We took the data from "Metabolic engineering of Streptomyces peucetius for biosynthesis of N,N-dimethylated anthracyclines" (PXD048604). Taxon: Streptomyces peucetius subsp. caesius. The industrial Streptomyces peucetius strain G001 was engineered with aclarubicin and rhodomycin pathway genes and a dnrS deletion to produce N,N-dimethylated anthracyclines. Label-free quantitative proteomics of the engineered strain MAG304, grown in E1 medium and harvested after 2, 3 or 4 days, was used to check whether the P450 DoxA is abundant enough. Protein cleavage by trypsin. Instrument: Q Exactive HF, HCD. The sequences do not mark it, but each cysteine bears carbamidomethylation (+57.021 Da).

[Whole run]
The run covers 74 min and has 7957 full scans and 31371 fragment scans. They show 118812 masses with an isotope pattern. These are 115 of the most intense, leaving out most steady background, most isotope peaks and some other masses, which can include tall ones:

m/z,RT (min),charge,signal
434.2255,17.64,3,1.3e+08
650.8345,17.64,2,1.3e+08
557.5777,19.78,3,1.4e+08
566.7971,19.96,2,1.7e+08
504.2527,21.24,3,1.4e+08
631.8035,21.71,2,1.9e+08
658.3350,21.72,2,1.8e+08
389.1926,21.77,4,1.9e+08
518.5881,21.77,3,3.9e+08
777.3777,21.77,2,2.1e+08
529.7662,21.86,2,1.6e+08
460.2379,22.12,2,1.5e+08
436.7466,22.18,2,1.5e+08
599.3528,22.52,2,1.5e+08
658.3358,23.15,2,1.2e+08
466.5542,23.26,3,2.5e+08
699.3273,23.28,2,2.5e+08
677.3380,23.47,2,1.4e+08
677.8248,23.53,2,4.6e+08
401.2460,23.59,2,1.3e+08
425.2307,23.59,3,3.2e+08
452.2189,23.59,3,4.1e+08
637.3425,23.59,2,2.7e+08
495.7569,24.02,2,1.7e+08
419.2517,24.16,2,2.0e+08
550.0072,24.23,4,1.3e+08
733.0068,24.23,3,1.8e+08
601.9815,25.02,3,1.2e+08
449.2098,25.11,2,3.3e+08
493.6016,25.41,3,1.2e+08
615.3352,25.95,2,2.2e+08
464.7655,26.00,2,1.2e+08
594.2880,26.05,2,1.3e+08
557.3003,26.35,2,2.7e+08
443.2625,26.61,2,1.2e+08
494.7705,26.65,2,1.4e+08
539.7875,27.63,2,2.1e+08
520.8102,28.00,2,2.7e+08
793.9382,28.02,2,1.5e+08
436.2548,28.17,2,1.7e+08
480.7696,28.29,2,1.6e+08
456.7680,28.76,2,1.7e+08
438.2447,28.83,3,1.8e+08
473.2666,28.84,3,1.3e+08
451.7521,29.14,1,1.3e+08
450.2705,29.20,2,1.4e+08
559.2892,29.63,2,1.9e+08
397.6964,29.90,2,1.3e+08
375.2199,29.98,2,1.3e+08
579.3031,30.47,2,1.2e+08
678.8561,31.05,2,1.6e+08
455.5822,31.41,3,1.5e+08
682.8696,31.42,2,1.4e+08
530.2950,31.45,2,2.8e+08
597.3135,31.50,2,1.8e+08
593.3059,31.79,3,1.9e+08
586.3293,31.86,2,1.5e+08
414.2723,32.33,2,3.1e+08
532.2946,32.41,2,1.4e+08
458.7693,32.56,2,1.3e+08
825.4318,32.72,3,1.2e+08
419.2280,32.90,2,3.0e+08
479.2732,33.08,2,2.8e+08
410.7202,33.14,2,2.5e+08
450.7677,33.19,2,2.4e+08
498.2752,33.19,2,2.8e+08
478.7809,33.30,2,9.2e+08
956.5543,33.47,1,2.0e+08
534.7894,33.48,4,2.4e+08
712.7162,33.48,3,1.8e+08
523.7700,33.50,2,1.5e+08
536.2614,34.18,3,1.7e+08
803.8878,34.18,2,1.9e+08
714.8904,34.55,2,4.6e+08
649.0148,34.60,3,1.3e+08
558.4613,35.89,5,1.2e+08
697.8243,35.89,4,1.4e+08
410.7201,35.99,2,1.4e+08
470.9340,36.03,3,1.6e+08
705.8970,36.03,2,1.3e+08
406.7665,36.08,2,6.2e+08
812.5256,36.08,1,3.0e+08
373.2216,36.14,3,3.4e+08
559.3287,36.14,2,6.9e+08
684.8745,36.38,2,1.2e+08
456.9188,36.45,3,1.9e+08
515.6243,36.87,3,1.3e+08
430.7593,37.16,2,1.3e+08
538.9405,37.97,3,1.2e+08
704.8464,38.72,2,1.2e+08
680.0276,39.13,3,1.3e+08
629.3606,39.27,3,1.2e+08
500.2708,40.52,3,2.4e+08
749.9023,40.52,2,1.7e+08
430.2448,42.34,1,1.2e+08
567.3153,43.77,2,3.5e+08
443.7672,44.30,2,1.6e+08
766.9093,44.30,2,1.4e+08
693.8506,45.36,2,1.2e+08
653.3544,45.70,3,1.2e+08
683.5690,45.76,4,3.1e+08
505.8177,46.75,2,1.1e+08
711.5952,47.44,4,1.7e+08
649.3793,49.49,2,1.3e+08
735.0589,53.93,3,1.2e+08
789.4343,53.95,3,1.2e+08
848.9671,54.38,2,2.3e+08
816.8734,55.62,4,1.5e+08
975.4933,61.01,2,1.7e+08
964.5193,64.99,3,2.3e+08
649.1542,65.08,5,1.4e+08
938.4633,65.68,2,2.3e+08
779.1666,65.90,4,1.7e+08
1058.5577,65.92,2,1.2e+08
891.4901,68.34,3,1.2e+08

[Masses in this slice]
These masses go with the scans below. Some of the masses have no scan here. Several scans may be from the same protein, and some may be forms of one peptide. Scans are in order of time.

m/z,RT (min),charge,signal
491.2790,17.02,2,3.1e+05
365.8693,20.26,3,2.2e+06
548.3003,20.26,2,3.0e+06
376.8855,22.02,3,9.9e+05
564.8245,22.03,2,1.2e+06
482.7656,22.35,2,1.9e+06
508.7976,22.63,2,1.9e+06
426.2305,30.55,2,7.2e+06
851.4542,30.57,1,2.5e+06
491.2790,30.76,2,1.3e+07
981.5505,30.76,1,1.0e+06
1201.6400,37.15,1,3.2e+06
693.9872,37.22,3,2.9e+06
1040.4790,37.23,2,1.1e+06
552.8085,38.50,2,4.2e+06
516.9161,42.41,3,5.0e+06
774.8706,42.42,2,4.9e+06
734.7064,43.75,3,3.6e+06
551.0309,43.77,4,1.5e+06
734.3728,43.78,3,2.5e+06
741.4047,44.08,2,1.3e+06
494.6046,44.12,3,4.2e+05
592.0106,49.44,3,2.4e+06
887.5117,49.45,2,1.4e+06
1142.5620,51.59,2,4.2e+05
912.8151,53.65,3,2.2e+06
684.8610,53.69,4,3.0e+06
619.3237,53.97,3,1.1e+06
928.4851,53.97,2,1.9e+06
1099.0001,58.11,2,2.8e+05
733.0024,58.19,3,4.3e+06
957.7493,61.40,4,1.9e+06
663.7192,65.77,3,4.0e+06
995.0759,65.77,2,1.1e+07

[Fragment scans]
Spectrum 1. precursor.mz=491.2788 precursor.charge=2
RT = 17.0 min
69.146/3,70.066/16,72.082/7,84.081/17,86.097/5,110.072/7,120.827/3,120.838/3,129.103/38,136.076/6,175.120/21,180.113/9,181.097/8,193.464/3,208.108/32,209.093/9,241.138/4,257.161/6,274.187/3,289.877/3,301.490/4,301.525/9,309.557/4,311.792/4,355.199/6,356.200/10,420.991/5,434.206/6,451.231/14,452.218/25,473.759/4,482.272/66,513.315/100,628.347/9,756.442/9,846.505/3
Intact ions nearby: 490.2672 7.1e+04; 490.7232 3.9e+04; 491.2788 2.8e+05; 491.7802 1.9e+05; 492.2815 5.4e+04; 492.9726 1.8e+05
Sequence: QPKDPAAVR
Probability: 99%
Source protein: Uncharacterized protein (OGH68_18175, A0ABY6I883)
Peak annotations: 70.066 [P immonium] | 72.082 [V immonium] | 84.081 [K-NH3 immonium] | 175.120 [y1] | 208.108 [b2-H2O] | 209.093 [b2-NH3] | 257.161 [y5++] | 274.187 [y2] | 451.231 [b4-H2O] | 452.218 [b4-NH3] | 482.272 [p-H2O++] | 513.315 [y5] | 628.347 [y6] | 756.442 [y7]

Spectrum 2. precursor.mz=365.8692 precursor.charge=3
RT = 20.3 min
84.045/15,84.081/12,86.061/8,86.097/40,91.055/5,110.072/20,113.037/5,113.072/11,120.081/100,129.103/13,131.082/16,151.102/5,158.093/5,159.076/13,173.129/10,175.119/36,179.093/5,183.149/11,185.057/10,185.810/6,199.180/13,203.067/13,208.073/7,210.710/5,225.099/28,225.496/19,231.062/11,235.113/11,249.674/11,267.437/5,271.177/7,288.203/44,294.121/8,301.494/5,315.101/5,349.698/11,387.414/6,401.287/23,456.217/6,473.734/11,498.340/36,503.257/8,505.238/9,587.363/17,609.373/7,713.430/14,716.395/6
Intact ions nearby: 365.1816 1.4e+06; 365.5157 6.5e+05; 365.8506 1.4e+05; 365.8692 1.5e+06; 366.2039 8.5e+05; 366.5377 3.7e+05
Sequence: GTSHSQPIIR
Probability: 99%
Source protein: Uncharacterized protein (OGH68_18175, A0ABY6I883)
Peak annotations: 84.045 [Q-NH3 immonium] | 86.097 [L/I immonium] | 110.072 [H immonium] | 131.082 [a2] | 158.093 [y1-NH3] | 159.076 [b2] | 175.119 [y1] | 249.674 [y4++] | 271.177 [y2-NH3] | 288.203 [y2] | 401.287 [y3] | 498.340 [y4] | 609.373 [y5-NH3] | 713.430 [y6]

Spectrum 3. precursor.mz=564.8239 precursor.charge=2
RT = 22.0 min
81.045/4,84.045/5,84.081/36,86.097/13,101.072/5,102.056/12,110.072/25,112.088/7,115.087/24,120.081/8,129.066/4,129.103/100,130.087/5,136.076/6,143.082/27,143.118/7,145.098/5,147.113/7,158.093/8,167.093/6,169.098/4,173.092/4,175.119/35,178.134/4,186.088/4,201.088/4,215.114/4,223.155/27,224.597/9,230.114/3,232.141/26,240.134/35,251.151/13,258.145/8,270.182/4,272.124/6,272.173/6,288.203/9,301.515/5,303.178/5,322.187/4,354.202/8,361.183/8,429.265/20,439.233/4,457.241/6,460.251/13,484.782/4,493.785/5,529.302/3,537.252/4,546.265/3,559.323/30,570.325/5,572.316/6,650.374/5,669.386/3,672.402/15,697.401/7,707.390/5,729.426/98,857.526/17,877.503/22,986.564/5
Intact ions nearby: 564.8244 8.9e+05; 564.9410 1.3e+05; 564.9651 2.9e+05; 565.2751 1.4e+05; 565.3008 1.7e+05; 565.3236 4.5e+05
Sequence: AAEKGIVVEGR
Probability: 99%
Source protein: Cytidylate kinase (cmk, A0ABY6I2Z1)
Peak annotations: 84.045 [E-H2O immonium] | 84.081 [K-NH3 immonium] | 86.097 [L/I immonium] | 102.056 [E immonium] | 112.088 [R-NH3 immonium] | 115.087 [a2] | 143.082 [b2] | 158.093 [y1-NH3] | 173.092 [internal-AE-CO] | 175.119 [y1] | 201.088 [internal-AE] | 215.114 [y2-NH3] | 232.141 [y2] | 240.134 [internal-EK-H2O] | 258.145 [internal-EK] | 270.182 [internal-GIV] | 272.124 [b3] | 361.183 [y3] | 429.265 [y8++] | 439.233 [b5-H2O] | 457.241 [b5] | 460.251 [y4] | 484.782 [y9-H2O++] | 493.785 [y9++] | 529.302 [y10++] | 559.323 [y5] | 570.325 [b6] | 672.402 [y6] | 729.426 [y7] | 857.526 [y8] | 986.564 [y9]

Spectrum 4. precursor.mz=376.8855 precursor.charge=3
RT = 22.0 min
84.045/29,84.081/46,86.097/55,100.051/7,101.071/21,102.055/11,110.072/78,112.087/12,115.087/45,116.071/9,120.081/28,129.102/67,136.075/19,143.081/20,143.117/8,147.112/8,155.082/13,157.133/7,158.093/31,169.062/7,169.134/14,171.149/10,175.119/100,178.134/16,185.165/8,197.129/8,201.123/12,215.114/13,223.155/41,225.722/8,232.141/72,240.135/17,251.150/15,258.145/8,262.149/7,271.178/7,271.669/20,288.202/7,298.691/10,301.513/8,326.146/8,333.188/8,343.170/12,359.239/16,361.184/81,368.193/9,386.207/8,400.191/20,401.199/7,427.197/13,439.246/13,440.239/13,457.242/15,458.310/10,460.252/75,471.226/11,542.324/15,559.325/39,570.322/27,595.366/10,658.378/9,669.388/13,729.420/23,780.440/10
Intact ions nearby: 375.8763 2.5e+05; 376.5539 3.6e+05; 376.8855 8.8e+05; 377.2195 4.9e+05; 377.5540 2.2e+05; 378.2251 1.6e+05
The same neutral mass as scan 3, at another charge and at about the same time. Recurring here: scan 3's b5, b6, y1, y2, y3, y4, y5 and y7.
Sequence: AAEKGIVVEGR
Probability: 99%
Source protein: Cytidylate kinase (cmk, A0ABY6I2Z1)
Peak annotations: 84.045 [E-H2O immonium] | 84.081 [K-NH3 immonium] | 86.097 [L/I immonium] | 102.055 [E immonium] | 112.087 [R-NH3 immonium] | 115.087 [a2] | 143.081 [b2] | 158.093 [y1-NH3] | 175.119 [y1] | 215.114 [y2-NH3] | 232.141 [y2] | 240.135 [internal-EK-H2O] | 258.145 [internal-EK] | 343.170 [y3-H2O] | 361.184 [y3] | 386.207 [internal-AEKG] | 457.242 [b5] | 460.252 [y4] | 559.325 [y5] | 570.322 [b6] | 669.388 [b7] | 729.420 [y7]

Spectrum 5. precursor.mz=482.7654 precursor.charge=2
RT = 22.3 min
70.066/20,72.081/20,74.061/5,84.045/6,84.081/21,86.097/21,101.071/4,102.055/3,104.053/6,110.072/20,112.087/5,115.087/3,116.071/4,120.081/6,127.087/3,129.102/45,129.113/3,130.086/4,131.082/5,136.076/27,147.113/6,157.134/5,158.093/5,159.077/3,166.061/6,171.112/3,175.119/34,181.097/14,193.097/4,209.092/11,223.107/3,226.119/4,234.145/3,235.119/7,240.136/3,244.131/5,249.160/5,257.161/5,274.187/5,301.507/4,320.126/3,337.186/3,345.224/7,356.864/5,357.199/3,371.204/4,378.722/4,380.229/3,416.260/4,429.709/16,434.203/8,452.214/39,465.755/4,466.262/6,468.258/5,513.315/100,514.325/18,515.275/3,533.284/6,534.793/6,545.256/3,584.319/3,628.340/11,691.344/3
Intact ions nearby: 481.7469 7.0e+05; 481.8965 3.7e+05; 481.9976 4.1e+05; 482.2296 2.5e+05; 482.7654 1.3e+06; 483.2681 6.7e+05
Against scan 1, the neutral mass is about 17.03 Da lighter. The peaks in common include scan 1's y1, y2, y5, y5++ and y6.
Sequence: [-17.0265]-QPKDPAAVR
Probability: 99%
Source protein: Uncharacterized protein (OGH68_18175, A0ABY6I883)
Peak annotations: 70.066 [P immonium] | 72.081 [V immonium] | 84.045 [a1] | 84.081 [K-NH3 immonium] | 101.071 [Q immonium] | 112.087 [R-NH3 immonium] | 129.113 [R immonium] | 158.093 [y1-NH3] | 171.112 [internal-AV] | 175.119 [y1] | 181.097 [a2] | 209.092 [b2] | 240.136 [internal-PAA] | 244.131 [internal-KD] | 257.161 [y5++] | 274.187 [y2] | 337.186 [b3] | 345.224 [y3] | 378.722 [y7++] | 416.260 [y4] | 434.203 [b4-H2O] | 452.214 [b4] | 513.315 [y5] | 628.340 [y6] | 691.344 [b7]

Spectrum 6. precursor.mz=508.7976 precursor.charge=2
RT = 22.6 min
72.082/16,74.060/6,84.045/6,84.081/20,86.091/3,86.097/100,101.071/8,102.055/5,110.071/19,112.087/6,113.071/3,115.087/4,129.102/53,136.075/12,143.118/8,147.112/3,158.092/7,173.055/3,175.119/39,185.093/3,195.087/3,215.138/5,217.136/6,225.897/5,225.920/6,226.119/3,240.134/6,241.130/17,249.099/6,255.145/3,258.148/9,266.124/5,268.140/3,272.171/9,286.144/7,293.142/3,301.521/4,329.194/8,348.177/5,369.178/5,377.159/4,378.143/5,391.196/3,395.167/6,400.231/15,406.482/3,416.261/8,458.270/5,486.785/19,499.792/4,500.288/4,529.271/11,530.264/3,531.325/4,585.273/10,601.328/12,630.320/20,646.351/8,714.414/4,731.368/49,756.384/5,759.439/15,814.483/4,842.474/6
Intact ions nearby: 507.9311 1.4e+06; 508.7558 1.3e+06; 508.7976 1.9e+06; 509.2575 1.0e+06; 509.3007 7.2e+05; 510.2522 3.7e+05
Sequence: TRITELQR
Probability: 99%
Source protein: Cytidylate kinase (cmk, A0ABY6I2Z1)
Peak annotations: 74.060 [a1] | 84.045 [E-H2O immonium] | 86.097 [L/I immonium] | 101.071 [Q immonium] | 102.055 [E immonium] | 112.087 [R-NH3 immonium] | 158.092 [y1-NH3] | 175.119 [y1] | 241.130 [b2-NH3] | 416.261 [y3] | 458.270 [y7++] | 499.792 [p-H2O++] | 500.288 [p-NH3++] | 601.328 [b5] | 646.351 [y5] | 714.414 [b6] | 759.439 [y6] | 842.474 [b7]

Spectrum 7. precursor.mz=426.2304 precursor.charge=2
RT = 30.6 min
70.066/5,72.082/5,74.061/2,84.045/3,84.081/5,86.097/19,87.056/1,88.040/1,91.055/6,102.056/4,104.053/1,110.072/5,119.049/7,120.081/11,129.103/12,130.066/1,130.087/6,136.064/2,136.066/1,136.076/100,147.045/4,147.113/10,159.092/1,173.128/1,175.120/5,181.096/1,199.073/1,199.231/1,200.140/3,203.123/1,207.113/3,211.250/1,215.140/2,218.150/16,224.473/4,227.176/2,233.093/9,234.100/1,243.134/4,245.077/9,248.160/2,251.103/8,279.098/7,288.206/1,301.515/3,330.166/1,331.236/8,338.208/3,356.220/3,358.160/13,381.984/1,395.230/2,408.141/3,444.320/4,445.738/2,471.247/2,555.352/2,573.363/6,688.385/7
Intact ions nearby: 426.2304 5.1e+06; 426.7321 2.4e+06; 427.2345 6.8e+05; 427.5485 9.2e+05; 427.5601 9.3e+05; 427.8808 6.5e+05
Sequence: YDELLAK
Probability: 99%
Peak annotations: 84.045 [E-H2O immonium] | 84.081 [K-NH3 immonium] | 86.097 [L/I immonium] | 88.040 [D immonium] | 102.056 [E immonium] | 129.103 [y1-H2O] | 130.087 [y1-NH3] | 136.076 [Y immonium] | 147.113 [y1] | 200.140 [y2-H2O] | 215.140 [internal-EL-CO] | 218.150 [y2] | 227.176 [internal-LL] | 243.134 [internal-EL] | 245.077 [internal-DE] | 251.103 [a2] | 279.098 [b2] | 331.236 [y3] | 338.208 [internal-ELL-H2O] | 356.220 [internal-ELL] | 358.160 [internal-DEL] | 408.141 [b3] | 444.320 [y4] | 471.247 [internal-DELL] | 555.352 [y5-H2O] | 573.363 [y5] | 688.385 [y6]

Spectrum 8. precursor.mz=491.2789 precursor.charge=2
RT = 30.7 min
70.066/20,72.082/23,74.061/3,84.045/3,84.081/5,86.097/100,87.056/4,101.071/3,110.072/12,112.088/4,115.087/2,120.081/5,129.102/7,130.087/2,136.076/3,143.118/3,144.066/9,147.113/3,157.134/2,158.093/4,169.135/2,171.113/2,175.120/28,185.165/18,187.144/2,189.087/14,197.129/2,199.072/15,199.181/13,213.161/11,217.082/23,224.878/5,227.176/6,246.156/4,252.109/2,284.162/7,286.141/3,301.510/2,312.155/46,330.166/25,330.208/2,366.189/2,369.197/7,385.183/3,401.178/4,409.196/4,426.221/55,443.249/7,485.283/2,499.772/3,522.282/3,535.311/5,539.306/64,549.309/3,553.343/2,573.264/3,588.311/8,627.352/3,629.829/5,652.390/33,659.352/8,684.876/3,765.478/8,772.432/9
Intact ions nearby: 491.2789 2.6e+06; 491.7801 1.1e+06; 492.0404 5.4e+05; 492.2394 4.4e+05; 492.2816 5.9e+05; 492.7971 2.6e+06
Sequence: DTLLIGGHR
Probability: 99%
Peak annotations: 74.061 [T immonium] | 86.097 [L/I immonium] | 110.072 [H immonium] | 112.088 [R-NH3 immonium] | 143.118 [internal-IG-CO] | 158.093 [y1-NH3] | 171.113 [internal-IG] | 175.120 [y1] | 189.087 [a2] | 199.072 [b2-H2O] | 199.181 [internal-LL-CO] | 217.082 [b2] | 227.176 [internal-LL] | 252.109 [internal-GGH] | 312.155 [b3-H2O] | 330.166 [b3] | 369.197 [y3] | 409.196 [y4-NH3] | 426.221 [y4] | 443.249 [b4] | 522.282 [y5-NH3] | 539.306 [y5] | 652.390 [y6] | 765.478 [y7]

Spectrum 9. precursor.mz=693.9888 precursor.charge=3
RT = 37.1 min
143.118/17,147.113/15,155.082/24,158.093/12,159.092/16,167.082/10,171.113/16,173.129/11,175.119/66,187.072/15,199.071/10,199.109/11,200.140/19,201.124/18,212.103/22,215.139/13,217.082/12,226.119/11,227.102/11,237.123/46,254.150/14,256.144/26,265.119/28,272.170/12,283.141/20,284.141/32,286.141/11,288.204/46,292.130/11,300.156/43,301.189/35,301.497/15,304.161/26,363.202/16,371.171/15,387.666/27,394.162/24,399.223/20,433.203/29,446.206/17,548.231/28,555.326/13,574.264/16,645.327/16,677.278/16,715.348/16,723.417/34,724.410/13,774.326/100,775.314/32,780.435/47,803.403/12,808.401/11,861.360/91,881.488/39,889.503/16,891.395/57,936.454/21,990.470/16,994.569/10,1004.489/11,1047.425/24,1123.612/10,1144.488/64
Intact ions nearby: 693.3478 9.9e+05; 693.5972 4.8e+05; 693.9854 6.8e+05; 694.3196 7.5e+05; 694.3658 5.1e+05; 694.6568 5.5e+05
Sequence: AKYPNAYQPWSPEDEER
Probability: 99%
Source protein: Uncharacterized protein (OGH68_18175, A0ABY6I883)
Peak annotations: 158.093 [y1-NH3] | 159.092 [W immonium] | 175.119 [y1] | 200.140 [b2] | 283.141 [internal-PNA] | 304.161 [y2] | 363.202 [b3] | 371.171 [internal-PWS] | 387.666 [y6++] | 433.203 [y3] | 446.206 [internal-YPNA] | 548.231 [y4] | 574.264 [internal-PNAYQ] | 645.327 [b6] | 677.278 [y5] | 774.326 [y6] | 808.401 [b7] | 861.360 [y7] | 936.454 [b8] | 1047.425 [y8] | 1144.488 [y9]

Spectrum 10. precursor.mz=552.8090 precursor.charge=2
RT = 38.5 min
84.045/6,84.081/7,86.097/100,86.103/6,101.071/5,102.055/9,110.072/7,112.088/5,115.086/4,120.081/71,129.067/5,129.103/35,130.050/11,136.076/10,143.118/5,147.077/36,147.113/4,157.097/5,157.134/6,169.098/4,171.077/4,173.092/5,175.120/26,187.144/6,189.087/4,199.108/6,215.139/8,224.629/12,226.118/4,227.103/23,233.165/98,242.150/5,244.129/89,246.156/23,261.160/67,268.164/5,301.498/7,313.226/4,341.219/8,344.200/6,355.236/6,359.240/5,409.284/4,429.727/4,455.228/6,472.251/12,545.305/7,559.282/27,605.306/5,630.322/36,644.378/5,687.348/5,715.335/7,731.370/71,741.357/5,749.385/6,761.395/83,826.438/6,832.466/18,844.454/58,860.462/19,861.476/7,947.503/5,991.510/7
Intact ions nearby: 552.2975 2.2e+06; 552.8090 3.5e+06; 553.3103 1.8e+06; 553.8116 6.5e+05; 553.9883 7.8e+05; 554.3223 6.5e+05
Sequence: IFLTASPEAR
Probability: 99%
Source protein: Cytidylate kinase (cmk, A0ABY6I2Z1)
Peak annotations: 84.045 [E-H2O immonium] | 86.097 [L/I immonium] | 102.055 [E immonium] | 112.088 [R-NH3 immonium] | 120.081 [F immonium] | 173.092 [internal-TA] | 175.120 [y1] | 187.144 [internal-LT-CO] | 199.108 [internal-PE-CO] | 215.139 [internal-LT] | 227.103 [internal-PE] | 233.165 [a2] | 246.156 [y2] | 261.160 [b2] | 455.228 [y4-NH3] | 472.251 [y4] | 559.282 [y5] | 630.322 [y6] | 731.370 [y7] | 826.438 [y8-H2O] | 844.454 [y8]

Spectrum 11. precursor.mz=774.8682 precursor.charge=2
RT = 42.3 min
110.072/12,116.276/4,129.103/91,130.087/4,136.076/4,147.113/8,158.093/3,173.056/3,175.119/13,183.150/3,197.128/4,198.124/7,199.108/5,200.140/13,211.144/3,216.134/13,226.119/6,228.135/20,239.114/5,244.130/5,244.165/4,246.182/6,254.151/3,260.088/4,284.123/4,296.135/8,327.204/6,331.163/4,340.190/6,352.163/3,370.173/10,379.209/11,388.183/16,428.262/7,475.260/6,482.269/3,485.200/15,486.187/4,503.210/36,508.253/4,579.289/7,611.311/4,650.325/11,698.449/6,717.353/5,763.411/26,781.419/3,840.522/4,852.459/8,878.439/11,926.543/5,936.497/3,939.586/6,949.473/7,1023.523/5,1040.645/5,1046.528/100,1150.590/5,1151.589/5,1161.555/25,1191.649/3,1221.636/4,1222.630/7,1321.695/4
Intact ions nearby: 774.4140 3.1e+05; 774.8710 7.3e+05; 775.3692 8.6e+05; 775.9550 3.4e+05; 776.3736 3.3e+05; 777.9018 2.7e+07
Sequence: DGSKDPADLAAEFGR
Probability: 99%
Source protein: Uncharacterized protein (OGH68_18175, A0ABY6I883)
Peak annotations: 158.093 [y1-NH3] | 173.056 [b2] | 175.119 [y1] | 198.124 [internal-SK-H2O] | 216.134 [internal-SK] | 244.130 [internal-KD] | 260.088 [b3] | 284.123 [internal-DPA] | 331.163 [internal-SKD] | 370.173 [b4-H2O] | 379.209 [y3] | 388.183 [b4] | 485.200 [b5-H2O] | 486.187 [b5-NH3] | 503.210 [b5] | 508.253 [y4] | 579.289 [y5] | 650.325 [y6] | 717.353 [y14++] | 763.411 [y7] | 878.439 [y8] | 949.473 [y9] | 1046.528 [y10] | 1161.555 [y11]

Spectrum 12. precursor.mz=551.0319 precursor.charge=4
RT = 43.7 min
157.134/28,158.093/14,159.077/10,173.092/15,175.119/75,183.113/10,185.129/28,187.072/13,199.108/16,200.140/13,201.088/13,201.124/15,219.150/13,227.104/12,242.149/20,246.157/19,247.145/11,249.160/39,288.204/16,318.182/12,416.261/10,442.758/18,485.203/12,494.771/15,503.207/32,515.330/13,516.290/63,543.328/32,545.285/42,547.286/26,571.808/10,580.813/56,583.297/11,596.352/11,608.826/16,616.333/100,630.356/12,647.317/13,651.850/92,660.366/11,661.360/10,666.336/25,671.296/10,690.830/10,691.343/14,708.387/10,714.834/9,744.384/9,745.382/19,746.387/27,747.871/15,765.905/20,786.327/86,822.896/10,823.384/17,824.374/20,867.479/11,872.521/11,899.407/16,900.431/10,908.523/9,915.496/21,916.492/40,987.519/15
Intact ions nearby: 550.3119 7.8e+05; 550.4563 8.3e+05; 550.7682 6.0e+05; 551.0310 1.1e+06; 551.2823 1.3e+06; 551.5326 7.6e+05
Sequence: DGSKDPADLAAEFGRQPSAIR
Probability: 99%
Source protein: Uncharacterized protein (OGH68_18175, A0ABY6I883)
Peak annotations: 157.134 [internal-LA-CO] | 158.093 [y1-NH3] | 159.077 [internal-SA] | 173.092 [internal-AE-CO] | 175.119 [y1] | 185.129 [internal-LA] | 187.072 [internal-AD] | 201.088 [internal-AE] | 288.204 [y2] | 442.758 [y8++] | 485.203 [b5-H2O] | 503.207 [b5] | 516.290 [y9++] | 543.328 [y5] | 571.808 [y10-H2O++] | 580.813 [y10++] | 616.333 [y11++] | 651.850 [y12++] | 671.296 [b7] | 708.387 [y13++] | 765.905 [y14++] | 786.327 [b8] | 867.479 [y8-NH3] | 899.407 [b9]

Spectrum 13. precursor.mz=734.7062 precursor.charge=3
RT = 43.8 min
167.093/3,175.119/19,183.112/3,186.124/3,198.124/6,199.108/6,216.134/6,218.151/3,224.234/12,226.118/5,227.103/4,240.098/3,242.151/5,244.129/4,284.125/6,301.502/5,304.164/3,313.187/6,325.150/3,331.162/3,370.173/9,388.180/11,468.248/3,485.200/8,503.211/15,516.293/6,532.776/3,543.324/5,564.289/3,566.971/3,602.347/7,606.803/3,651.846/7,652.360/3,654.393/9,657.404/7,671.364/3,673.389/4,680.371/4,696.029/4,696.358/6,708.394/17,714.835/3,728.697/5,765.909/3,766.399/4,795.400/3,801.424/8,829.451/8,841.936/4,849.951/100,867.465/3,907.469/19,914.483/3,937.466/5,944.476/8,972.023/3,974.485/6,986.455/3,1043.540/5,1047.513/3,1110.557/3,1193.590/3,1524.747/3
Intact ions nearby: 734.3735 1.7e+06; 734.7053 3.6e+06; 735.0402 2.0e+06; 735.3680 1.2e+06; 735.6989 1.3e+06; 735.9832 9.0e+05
Sequence: DGSKDPADLAAEFGRQPSAIR as its M+1 isotope
Probability: 99%
Source protein: Uncharacterized protein (OGH68_18175, A0ABY6I883)
Peak annotations: 175.119 [y1] | 198.124 [internal-QP-CO] | 216.134 [internal-SK] | 226.118 [internal-QP] | 244.129 [internal-KD] | 284.125 [internal-DPA] | 331.162 [internal-SKD] | 370.173 [b4-H2O] | 388.180 [b4] | 468.248 [internal-PADLA] | 485.200 [b5-H2O] | 503.211 [b5] | 516.293 [y9++] | 543.324 [y5] | 651.846 [y12++] | 696.029 [y20+++] | 696.358 [y20+++ isotope] | 708.394 [y13++] | 728.697 [p-NH3+++] | 765.909 [y14++] | 801.424 [y15++] | 849.951 [y16++] | 907.469 [y17++] | 1043.540 [y20++]

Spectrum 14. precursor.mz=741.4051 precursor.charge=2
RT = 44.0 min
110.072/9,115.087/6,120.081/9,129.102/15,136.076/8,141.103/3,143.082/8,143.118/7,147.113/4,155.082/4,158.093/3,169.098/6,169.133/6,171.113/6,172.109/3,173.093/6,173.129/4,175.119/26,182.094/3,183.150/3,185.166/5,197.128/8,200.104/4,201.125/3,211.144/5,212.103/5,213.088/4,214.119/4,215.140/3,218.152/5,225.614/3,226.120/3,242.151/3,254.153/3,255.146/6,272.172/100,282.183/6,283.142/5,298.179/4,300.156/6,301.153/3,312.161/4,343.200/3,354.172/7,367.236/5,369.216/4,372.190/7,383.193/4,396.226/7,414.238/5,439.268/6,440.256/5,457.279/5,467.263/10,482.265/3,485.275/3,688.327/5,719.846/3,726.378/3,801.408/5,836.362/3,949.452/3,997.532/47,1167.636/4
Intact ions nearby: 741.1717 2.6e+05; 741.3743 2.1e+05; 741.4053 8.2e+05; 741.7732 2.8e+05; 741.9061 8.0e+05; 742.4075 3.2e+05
Sequence: AAATGLPVLATEDPR
Probability: 99%
Peak annotations: 115.087 [a2] | 143.082 [b2] | 143.118 [internal-GL-CO] | 155.082 [internal-AT-H2O] | 158.093 [y1-NH3] | 169.133 [internal-PV-CO] | 171.113 [internal-GL] | 173.093 [internal-AT] | 175.119 [y1] | 183.150 [internal-LP-CO] | 197.128 [internal-PV] | 211.144 [internal-LP] | 213.088 [internal-DP] | 214.119 [b3] | 255.146 [y2-NH3] | 272.172 [y2] | 301.153 [internal-AATG] | 343.200 [internal-ATGL] | 367.236 [internal-GLPV] | 369.216 [internal-TGLP] | 372.190 [b5] | 457.279 [a6] | 467.263 [b6-H2O] | 485.275 [b6] | 688.327 [y6] | 801.408 [y7] | 997.532 [y9] | 1167.636 [y11]

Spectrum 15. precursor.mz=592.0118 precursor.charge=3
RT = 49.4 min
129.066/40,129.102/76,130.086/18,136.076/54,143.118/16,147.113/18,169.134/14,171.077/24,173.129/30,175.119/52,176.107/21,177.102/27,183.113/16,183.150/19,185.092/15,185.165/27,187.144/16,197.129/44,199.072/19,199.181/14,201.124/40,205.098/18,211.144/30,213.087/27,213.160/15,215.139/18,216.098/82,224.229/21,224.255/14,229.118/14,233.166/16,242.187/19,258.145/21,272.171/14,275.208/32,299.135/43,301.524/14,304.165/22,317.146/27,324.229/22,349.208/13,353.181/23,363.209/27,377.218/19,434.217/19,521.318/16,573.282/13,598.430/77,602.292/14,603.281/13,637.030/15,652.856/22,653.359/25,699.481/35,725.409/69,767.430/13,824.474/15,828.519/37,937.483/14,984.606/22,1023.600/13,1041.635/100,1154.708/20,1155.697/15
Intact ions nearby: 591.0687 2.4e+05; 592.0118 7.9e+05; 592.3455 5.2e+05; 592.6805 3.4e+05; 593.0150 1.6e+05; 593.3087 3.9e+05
Sequence: TNTVGFIGGVETPLIKK
Probability: 99%
Peak annotations: 129.102 [y1-H2O] | 130.086 [y1-NH3] | 147.113 [y1] | 199.072 [b2-NH3] | 216.098 [b2] | 258.145 [internal-TVG] | 275.208 [y2] | 299.135 [b3-H2O] | 304.165 [internal-VGF] | 317.146 [b3] | 324.229 [internal-PLI] | 521.318 [y10++] | 598.430 [y5] | 602.292 [b6-H2O] | 603.281 [b6-NH3] | 699.481 [y6] | 828.519 [y7] | 984.606 [y9] | 1041.635 [y10] | 1154.708 [y11]

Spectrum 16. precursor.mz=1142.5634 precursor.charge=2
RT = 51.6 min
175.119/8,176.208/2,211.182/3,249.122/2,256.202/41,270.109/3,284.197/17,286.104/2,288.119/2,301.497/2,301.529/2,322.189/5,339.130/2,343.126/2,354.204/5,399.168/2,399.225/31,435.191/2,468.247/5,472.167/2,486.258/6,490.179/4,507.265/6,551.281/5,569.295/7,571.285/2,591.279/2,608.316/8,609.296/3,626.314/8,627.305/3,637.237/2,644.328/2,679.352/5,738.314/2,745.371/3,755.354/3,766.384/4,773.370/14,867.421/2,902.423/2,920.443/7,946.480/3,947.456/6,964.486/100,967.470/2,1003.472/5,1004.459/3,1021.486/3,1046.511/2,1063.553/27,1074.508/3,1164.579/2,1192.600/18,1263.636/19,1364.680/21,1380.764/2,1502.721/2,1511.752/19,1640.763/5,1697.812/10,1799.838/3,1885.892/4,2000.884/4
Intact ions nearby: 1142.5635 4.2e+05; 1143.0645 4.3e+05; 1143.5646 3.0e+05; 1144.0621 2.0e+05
Sequence: unidentified

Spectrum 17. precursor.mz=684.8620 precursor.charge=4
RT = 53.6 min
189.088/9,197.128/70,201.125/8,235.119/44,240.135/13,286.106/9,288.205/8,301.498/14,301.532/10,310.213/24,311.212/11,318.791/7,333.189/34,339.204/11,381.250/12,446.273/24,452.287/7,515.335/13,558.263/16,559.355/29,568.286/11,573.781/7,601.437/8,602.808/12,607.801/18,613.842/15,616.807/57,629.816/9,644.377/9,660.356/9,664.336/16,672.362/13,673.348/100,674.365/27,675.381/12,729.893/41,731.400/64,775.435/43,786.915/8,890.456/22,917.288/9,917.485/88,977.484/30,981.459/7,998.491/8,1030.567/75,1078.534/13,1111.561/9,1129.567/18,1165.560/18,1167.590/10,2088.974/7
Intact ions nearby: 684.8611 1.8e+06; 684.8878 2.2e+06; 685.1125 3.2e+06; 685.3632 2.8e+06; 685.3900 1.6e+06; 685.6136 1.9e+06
Sequence: PHSSEGRPTPSVLLLSTSDTDLLSAR
Probability: 90%
Peak annotations: 189.088 [internal-ST] | 201.125 [internal-LS] | 235.119 [b2] | 333.189 [y3] | 446.273 [y4] | 558.263 [b11-H2O++] | 559.355 [y5] | 607.801 [b12-H2O++] | 616.807 [b12++] | 664.336 [b13-H2O++] | 673.348 [b13++] | 729.893 [b14++] | 775.435 [y7] | 890.456 [y8] | 977.484 [y9] | 1078.534 [y10] | 1165.560 [y11]
Probable co-eluting peptide: AAPVLWSEQVLR (2+), giving 240.135 [b3] | 288.205 [y2] | 339.204 [b4] | 452.287 [b5] | 644.377 [y5] | 731.400 [y6] | 917.485 [y7] | 1030.567 [y8]

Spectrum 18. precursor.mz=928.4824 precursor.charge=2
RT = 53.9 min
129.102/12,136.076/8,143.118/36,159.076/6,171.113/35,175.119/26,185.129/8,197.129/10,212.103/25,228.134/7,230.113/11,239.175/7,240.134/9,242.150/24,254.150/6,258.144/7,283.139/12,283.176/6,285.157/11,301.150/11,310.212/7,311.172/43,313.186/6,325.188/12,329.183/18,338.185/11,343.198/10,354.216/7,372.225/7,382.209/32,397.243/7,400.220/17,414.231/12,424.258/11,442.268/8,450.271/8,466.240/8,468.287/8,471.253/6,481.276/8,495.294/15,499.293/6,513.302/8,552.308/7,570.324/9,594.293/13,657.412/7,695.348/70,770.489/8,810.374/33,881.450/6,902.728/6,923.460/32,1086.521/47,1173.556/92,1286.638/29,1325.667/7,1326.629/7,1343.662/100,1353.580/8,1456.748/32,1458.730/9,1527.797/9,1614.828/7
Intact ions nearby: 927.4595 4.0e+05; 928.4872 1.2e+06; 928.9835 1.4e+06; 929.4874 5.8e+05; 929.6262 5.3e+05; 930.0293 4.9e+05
Sequence: AVASALGLSYLDTGAQYR
Probability: 99%
Source protein: Cytidylate kinase (cmk, A0ABY6I2Z1)
Peak annotations: 136.076 [Y immonium] | 143.118 [a2] | 159.076 [internal-AS] | 171.113 [b2] | 175.119 [y1] | 185.129 [internal-AL] | 212.103 [internal-ASA-H2O] | 230.113 [internal-ASA] | 240.134 [internal-VAS-H2O] | 242.150 [b3] | 258.144 [internal-VAS] | 311.172 [b4-H2O] | 329.183 [b4] | 338.185 [y2] | 343.198 [internal-ASAL] | 372.225 [a5] | 382.209 [b5-H2O] | 400.220 [b5] | 466.240 [y3] | 495.294 [b6-H2O] | 513.302 [b6] | 570.324 [b7] | 695.348 [y6] | 810.374 [y7] | 923.460 [y8] | 1086.521 [y9] | 1173.556 [y10] | 1286.638 [y11] | 1326.629 [y12-NH3] | 1343.662 [y12] | 1456.748 [y13] | 1527.797 [y14] | 1614.828 [y15]

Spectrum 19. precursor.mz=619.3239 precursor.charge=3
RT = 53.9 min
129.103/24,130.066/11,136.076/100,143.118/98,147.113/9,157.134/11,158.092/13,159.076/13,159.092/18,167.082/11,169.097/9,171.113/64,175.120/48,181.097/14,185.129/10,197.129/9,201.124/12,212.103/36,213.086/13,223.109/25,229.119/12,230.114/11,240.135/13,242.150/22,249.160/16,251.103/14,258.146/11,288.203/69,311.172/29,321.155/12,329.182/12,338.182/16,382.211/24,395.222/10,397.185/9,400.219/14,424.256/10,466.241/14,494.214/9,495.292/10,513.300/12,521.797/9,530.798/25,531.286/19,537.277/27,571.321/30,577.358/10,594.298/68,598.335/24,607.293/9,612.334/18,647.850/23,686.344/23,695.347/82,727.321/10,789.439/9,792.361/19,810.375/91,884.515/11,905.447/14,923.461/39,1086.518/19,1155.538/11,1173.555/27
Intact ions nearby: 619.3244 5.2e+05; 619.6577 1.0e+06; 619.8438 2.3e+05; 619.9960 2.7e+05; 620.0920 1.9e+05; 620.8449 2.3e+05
The same neutral mass as scan 18, in a different charge state and at about the same time. Recurring here: scan 18's y1, y2, y3, y6, y7, y8, y9 and y10.
Sequence: AVASALGLSYLDTGAQYR
Probability: 99%
Source protein: Cytidylate kinase (cmk, A0ABY6I2Z1)
Peak annotations: 136.076 [Y immonium] | 143.118 [a2] | 157.134 [internal-AL-CO] | 158.092 [y1-NH3] | 159.076 [internal-AS] | 171.113 [b2] | 175.120 [y1] | 185.129 [internal-AL] | 201.124 [internal-LS] | 212.103 [internal-ASA-H2O] | 223.109 [internal-SY-CO] | 229.119 [internal-LD] | 230.114 [internal-ASA] | 240.135 [internal-VAS-H2O] | 242.150 [b3] | 251.103 [internal-SY] | 258.146 [internal-VAS] | 311.172 [b4-H2O] | 321.155 [y2-NH3] | 329.182 [b4] | 338.182 [y2] | 382.211 [b5-H2O] | 400.219 [b5] | 466.241 [y3] | 495.292 [b6-H2O] | 513.300 [b6] | 537.277 [y4] | 594.298 [y5] | 695.347 [y6] | 792.361 [y7-H2O] | 810.375 [y7] | 905.447 [y8-H2O] | 923.461 [y8] | 1086.518 [y9] | 1155.538 [y10-H2O] | 1173.555 [y10]

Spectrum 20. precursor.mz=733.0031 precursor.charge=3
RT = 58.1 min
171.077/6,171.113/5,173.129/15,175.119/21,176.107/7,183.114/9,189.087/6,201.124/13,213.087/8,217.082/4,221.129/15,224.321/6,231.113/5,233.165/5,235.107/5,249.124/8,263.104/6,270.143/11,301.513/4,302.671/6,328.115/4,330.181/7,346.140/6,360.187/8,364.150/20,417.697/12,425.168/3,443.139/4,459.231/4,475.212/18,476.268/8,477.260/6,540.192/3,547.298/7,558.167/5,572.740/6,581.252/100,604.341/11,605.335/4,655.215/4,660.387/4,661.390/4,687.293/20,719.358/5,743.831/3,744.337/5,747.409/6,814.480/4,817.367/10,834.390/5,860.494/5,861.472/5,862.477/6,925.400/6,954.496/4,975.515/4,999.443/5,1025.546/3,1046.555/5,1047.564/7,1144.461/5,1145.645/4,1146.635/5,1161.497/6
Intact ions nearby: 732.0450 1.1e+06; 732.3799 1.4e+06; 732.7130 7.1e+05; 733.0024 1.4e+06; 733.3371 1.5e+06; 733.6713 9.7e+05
Sequence: VTFTDFLPDPDDDDCLRR
Probability: 99%
Source protein: Uncharacterized protein (OGH68_18175, A0ABY6I883)
Peak annotations: 173.129 [a2] | 175.119 [y1] | 183.114 [b2-H2O] | 189.087 [internal-TD-CO] | 201.124 [b2] | 213.087 [internal-PD] | 217.082 [internal-TD] | 221.129 [internal-TF-CO] | 231.113 [internal-TF-H2O] | 235.107 [internal-DF-CO] | 249.124 [internal-TF] | 263.104 [internal-DF] | 302.671 [y4++] | 328.115 [internal-DPD] | 330.181 [b3-H2O] | 346.140 [internal-FTD-H2O] | 360.187 [y5++] | 364.150 [internal-FTD] | 417.697 [y6++] | 425.168 [internal-PDPD] | 443.139 [internal-DPDD] | 475.212 [y7++] | 540.192 [internal-PDPDD] | 558.167 [internal-PDDDD] | 572.740 [y9-NH3++] | 581.252 [y9++] | 604.341 [y4] | 687.293 [y11++] | 719.358 [y5] | 743.831 [y12++] | 744.337 [y12++ isotope] | 817.367 [y13++] | 834.390 [y6] | 925.400 [y15++] | 1144.461 [y9-NH3] | 1161.497 [y9]

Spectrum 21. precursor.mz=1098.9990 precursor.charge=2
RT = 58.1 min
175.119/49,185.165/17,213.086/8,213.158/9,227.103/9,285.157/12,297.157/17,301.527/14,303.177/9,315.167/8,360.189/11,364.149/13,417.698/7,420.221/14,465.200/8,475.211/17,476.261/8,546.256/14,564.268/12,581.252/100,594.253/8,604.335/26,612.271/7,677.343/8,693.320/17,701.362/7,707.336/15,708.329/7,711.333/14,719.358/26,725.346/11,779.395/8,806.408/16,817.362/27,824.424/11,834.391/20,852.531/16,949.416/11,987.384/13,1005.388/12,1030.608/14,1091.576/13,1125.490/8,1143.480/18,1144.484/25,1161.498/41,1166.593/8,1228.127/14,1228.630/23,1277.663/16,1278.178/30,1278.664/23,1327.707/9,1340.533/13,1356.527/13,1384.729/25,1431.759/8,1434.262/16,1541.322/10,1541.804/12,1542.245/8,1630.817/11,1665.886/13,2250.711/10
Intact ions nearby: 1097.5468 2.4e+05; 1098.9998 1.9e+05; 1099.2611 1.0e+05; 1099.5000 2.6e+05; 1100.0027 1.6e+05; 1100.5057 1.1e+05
The same neutral mass as scan 20, at another charge and at about the same time. Shared peaks include scan 20's y1, y4, y5, y6, y9, y9++ and y13++.
Sequence: VTFTDFLPDPDDDDCLRR
Probability: 99%
Source protein: Uncharacterized protein (OGH68_18175, A0ABY6I883)
Peak annotations: 175.119 [y1] | 213.086 [internal-PD] | 364.149 [internal-FTD] | 465.200 [internal-TFTD] | 546.256 [b5-H2O] | 564.268 [b5] | 581.252 [y9++] | 604.335 [y4] | 693.320 [b6-H2O] | 701.362 [y5-H2O] | 711.333 [b6] | 719.358 [y5] | 806.408 [b7-H2O] | 817.362 [y13++] | 824.424 [b7] | 834.391 [y6] | 949.416 [y7] | 1143.480 [y9-H2O] | 1144.484 [y9-NH3] | 1161.498 [y9]

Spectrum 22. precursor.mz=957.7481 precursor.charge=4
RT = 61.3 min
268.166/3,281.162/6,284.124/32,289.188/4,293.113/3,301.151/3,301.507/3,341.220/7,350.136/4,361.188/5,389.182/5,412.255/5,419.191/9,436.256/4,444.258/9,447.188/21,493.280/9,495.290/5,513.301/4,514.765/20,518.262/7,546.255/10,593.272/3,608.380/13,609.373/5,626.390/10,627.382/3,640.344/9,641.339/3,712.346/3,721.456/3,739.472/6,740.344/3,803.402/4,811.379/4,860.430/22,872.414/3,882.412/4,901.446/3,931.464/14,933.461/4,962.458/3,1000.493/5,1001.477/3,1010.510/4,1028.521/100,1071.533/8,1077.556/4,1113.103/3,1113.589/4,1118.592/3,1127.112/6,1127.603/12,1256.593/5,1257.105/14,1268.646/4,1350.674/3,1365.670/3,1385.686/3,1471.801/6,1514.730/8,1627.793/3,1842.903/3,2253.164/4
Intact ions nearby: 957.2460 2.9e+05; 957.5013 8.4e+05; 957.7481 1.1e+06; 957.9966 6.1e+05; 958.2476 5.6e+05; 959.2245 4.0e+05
Sequence: VLQATLIENTVAKKDEDGEVVPGEYVPAGYFGFAAK as its M+2 isotope
Probability: 90%
Peak annotations: 268.166 [internal-VPA] | 284.124 [internal-PGE] | 289.188 [y3] | 293.113 [internal-EY] | 301.151 [internal-QAT] | 341.220 [b3] | 350.136 [internal-GEY] | 389.182 [internal-PAGY] | 412.255 [b4] | 436.256 [y4] | 447.188 [internal-PGEY] | 493.280 [y5] | 495.290 [b5-H2O] | 513.301 [b5] | 514.765 [y10++] | 546.255 [internal-PGEYV] | 593.272 [internal-PAGYFG] | 608.380 [b6-H2O] | 609.373 [b6-NH3] | 626.390 [b6] | 640.344 [y6] | 721.456 [b7-H2O] | 739.472 [b7] | 803.402 [y7] | 860.430 [y8] | 931.464 [y9] | 1028.521 [y10] | 1077.556 [b20++] | 1118.592 [b21-NH3++] | 1127.112 [b21++] | 1127.603 [y11] | 1268.646 [b24++] | 2253.164 [b21]

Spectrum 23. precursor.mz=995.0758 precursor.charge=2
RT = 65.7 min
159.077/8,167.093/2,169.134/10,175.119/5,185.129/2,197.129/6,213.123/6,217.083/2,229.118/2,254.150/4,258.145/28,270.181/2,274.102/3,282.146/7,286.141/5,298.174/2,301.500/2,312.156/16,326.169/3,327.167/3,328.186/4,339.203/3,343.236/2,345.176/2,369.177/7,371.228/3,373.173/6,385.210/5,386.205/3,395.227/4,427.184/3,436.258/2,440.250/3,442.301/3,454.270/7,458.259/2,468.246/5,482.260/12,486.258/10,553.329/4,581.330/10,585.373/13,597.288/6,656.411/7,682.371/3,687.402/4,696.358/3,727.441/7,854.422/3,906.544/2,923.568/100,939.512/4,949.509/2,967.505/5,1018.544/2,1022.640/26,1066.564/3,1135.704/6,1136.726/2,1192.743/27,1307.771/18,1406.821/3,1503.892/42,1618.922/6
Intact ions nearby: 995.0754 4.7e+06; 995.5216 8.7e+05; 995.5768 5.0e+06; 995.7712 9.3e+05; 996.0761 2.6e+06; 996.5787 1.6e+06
Sequence: TGVLDPVDGLVPVAAPLSIR
Probability: 99%
Peak annotations: 159.077 [b2] | 169.134 [internal-PV-CO] | 175.119 [y1] | 197.129 [internal-PV] | 229.118 [internal-LD] | 258.145 [b3] | 270.181 [internal-GVL] | 286.141 [internal-DGL] | 298.174 [internal-PLS] | 312.156 [internal-DPV] | 326.169 [internal-LDP] | 328.186 [internal-VLD] | 339.203 [internal-PVAA] | 343.236 [a4] | 369.177 [internal-PVDG] | 371.228 [b4] | 385.210 [internal-GVLD] | 427.184 [internal-DPVD] | 436.258 [internal-PVAAP] | 458.259 [a5] | 468.246 [b5-H2O] | 482.260 [internal-PVDGL] | 486.258 [b5] | 581.330 [internal-PVDGLV] | 585.373 [y5] | 656.411 [y6] | 682.371 [b7] | 727.441 [y7] | 854.422 [b9] | 906.544 [y9-NH3] | 923.568 [y9] | 939.512 [a10] | 949.509 [b10-H2O] | 967.505 [b10] | 1022.640 [y10] | 1066.564 [b11] | 1135.704 [y11] | 1192.743 [y12] | 1307.771 [y13] | 1406.821 [y14] | 1503.892 [y15] | 1618.922 [y16]

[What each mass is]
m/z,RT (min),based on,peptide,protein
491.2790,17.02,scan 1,QPKDPAAVR,Uncharacterized protein (A0ABY6I883)
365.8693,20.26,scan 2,GTSHSQPIIR,Uncharacterized protein (A0ABY6I883)
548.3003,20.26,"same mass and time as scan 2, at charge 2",GTSHSQPIIR,Uncharacterized protein (A0ABY6I883)
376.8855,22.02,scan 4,AAEKGIVVEGR,cmk
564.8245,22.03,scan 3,AAEKGIVVEGR,cmk
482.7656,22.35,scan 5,[-17.0265]-QPKDPAAVR,Uncharacterized protein (A0ABY6I883)
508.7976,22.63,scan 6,TRITELQR,cmk
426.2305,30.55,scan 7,YDELLAK,-
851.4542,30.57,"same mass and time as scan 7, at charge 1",YDELLAK,-
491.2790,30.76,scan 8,DTLLIGGHR,-
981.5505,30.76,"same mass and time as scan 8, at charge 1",DTLLIGGHR,-
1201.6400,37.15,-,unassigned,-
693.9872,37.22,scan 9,AKYPNAYQPWSPEDEER,Uncharacterized protein (A0ABY6I883)
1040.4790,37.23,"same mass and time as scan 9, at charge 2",AKYPNAYQPWSPEDEER,Uncharacterized protein (A0ABY6I883)
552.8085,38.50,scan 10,IFLTASPEAR,cmk
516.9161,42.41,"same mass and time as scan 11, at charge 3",DGSKDPADLAAEFGR,Uncharacterized protein (A0ABY6I883)
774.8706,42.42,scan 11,DGSKDPADLAAEFGR,Uncharacterized protein (A0ABY6I883)
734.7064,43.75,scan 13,DGSKDPADLAAEFGRQPSAIR as its M+1 isotope,Uncharacterized protein (A0ABY6I883)
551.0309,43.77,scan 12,DGSKDPADLAAEFGRQPSAIR,Uncharacterized protein (A0ABY6I883)
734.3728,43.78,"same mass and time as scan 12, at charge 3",DGSKDPADLAAEFGRQPSAIR,Uncharacterized protein (A0ABY6I883)
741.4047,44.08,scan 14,AAATGLPVLATEDPR,-
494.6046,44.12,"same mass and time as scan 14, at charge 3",AAATGLPVLATEDPR,-
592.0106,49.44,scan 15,TNTVGFIGGVETPLIKK,-
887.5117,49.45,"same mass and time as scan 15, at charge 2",TNTVGFIGGVETPLIKK,-
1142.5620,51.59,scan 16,unassigned,-
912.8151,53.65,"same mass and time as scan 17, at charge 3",PHSSEGRPTPSVLLLSTSDTDLLSAR,-
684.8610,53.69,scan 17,PHSSEGRPTPSVLLLSTSDTDLLSAR,-
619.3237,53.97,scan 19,AVASALGLSYLDTGAQYR,cmk
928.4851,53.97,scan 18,AVASALGLSYLDTGAQYR,cmk
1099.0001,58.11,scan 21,VTFTDFLPDPDDDDCLRR,Uncharacterized protein (A0ABY6I883)
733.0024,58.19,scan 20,VTFTDFLPDPDDDDCLRR,Uncharacterized protein (A0ABY6I883)
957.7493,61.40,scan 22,VLQATLIENTVAKKDEDGEVVPGEYVPAGYFGFAAK as its M+2 isotope,-
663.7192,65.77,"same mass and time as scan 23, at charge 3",TGVLDPVDGLVPVAAPLSIR,-
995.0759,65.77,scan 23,TGVLDPVDGLVPVAAPLSIR,-

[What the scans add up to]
- Scans 1, 2, 5, 9, 11, 12, 13, 20 and 21: 6 peptides of Uncharacterized protein (OGH68_18175, A0ABY6I883). These scans cover residues 2-29, 76-101 and 108-128 of its 147 residues.
- Scans 3, 4, 6, 10, 18 and 19: 4 peptides of Cytidylate kinase (cmk, A0ABY6I2Z1). These scans cover residues 26-43, 113-120, 125-135 and 149-158 of its 245 residues.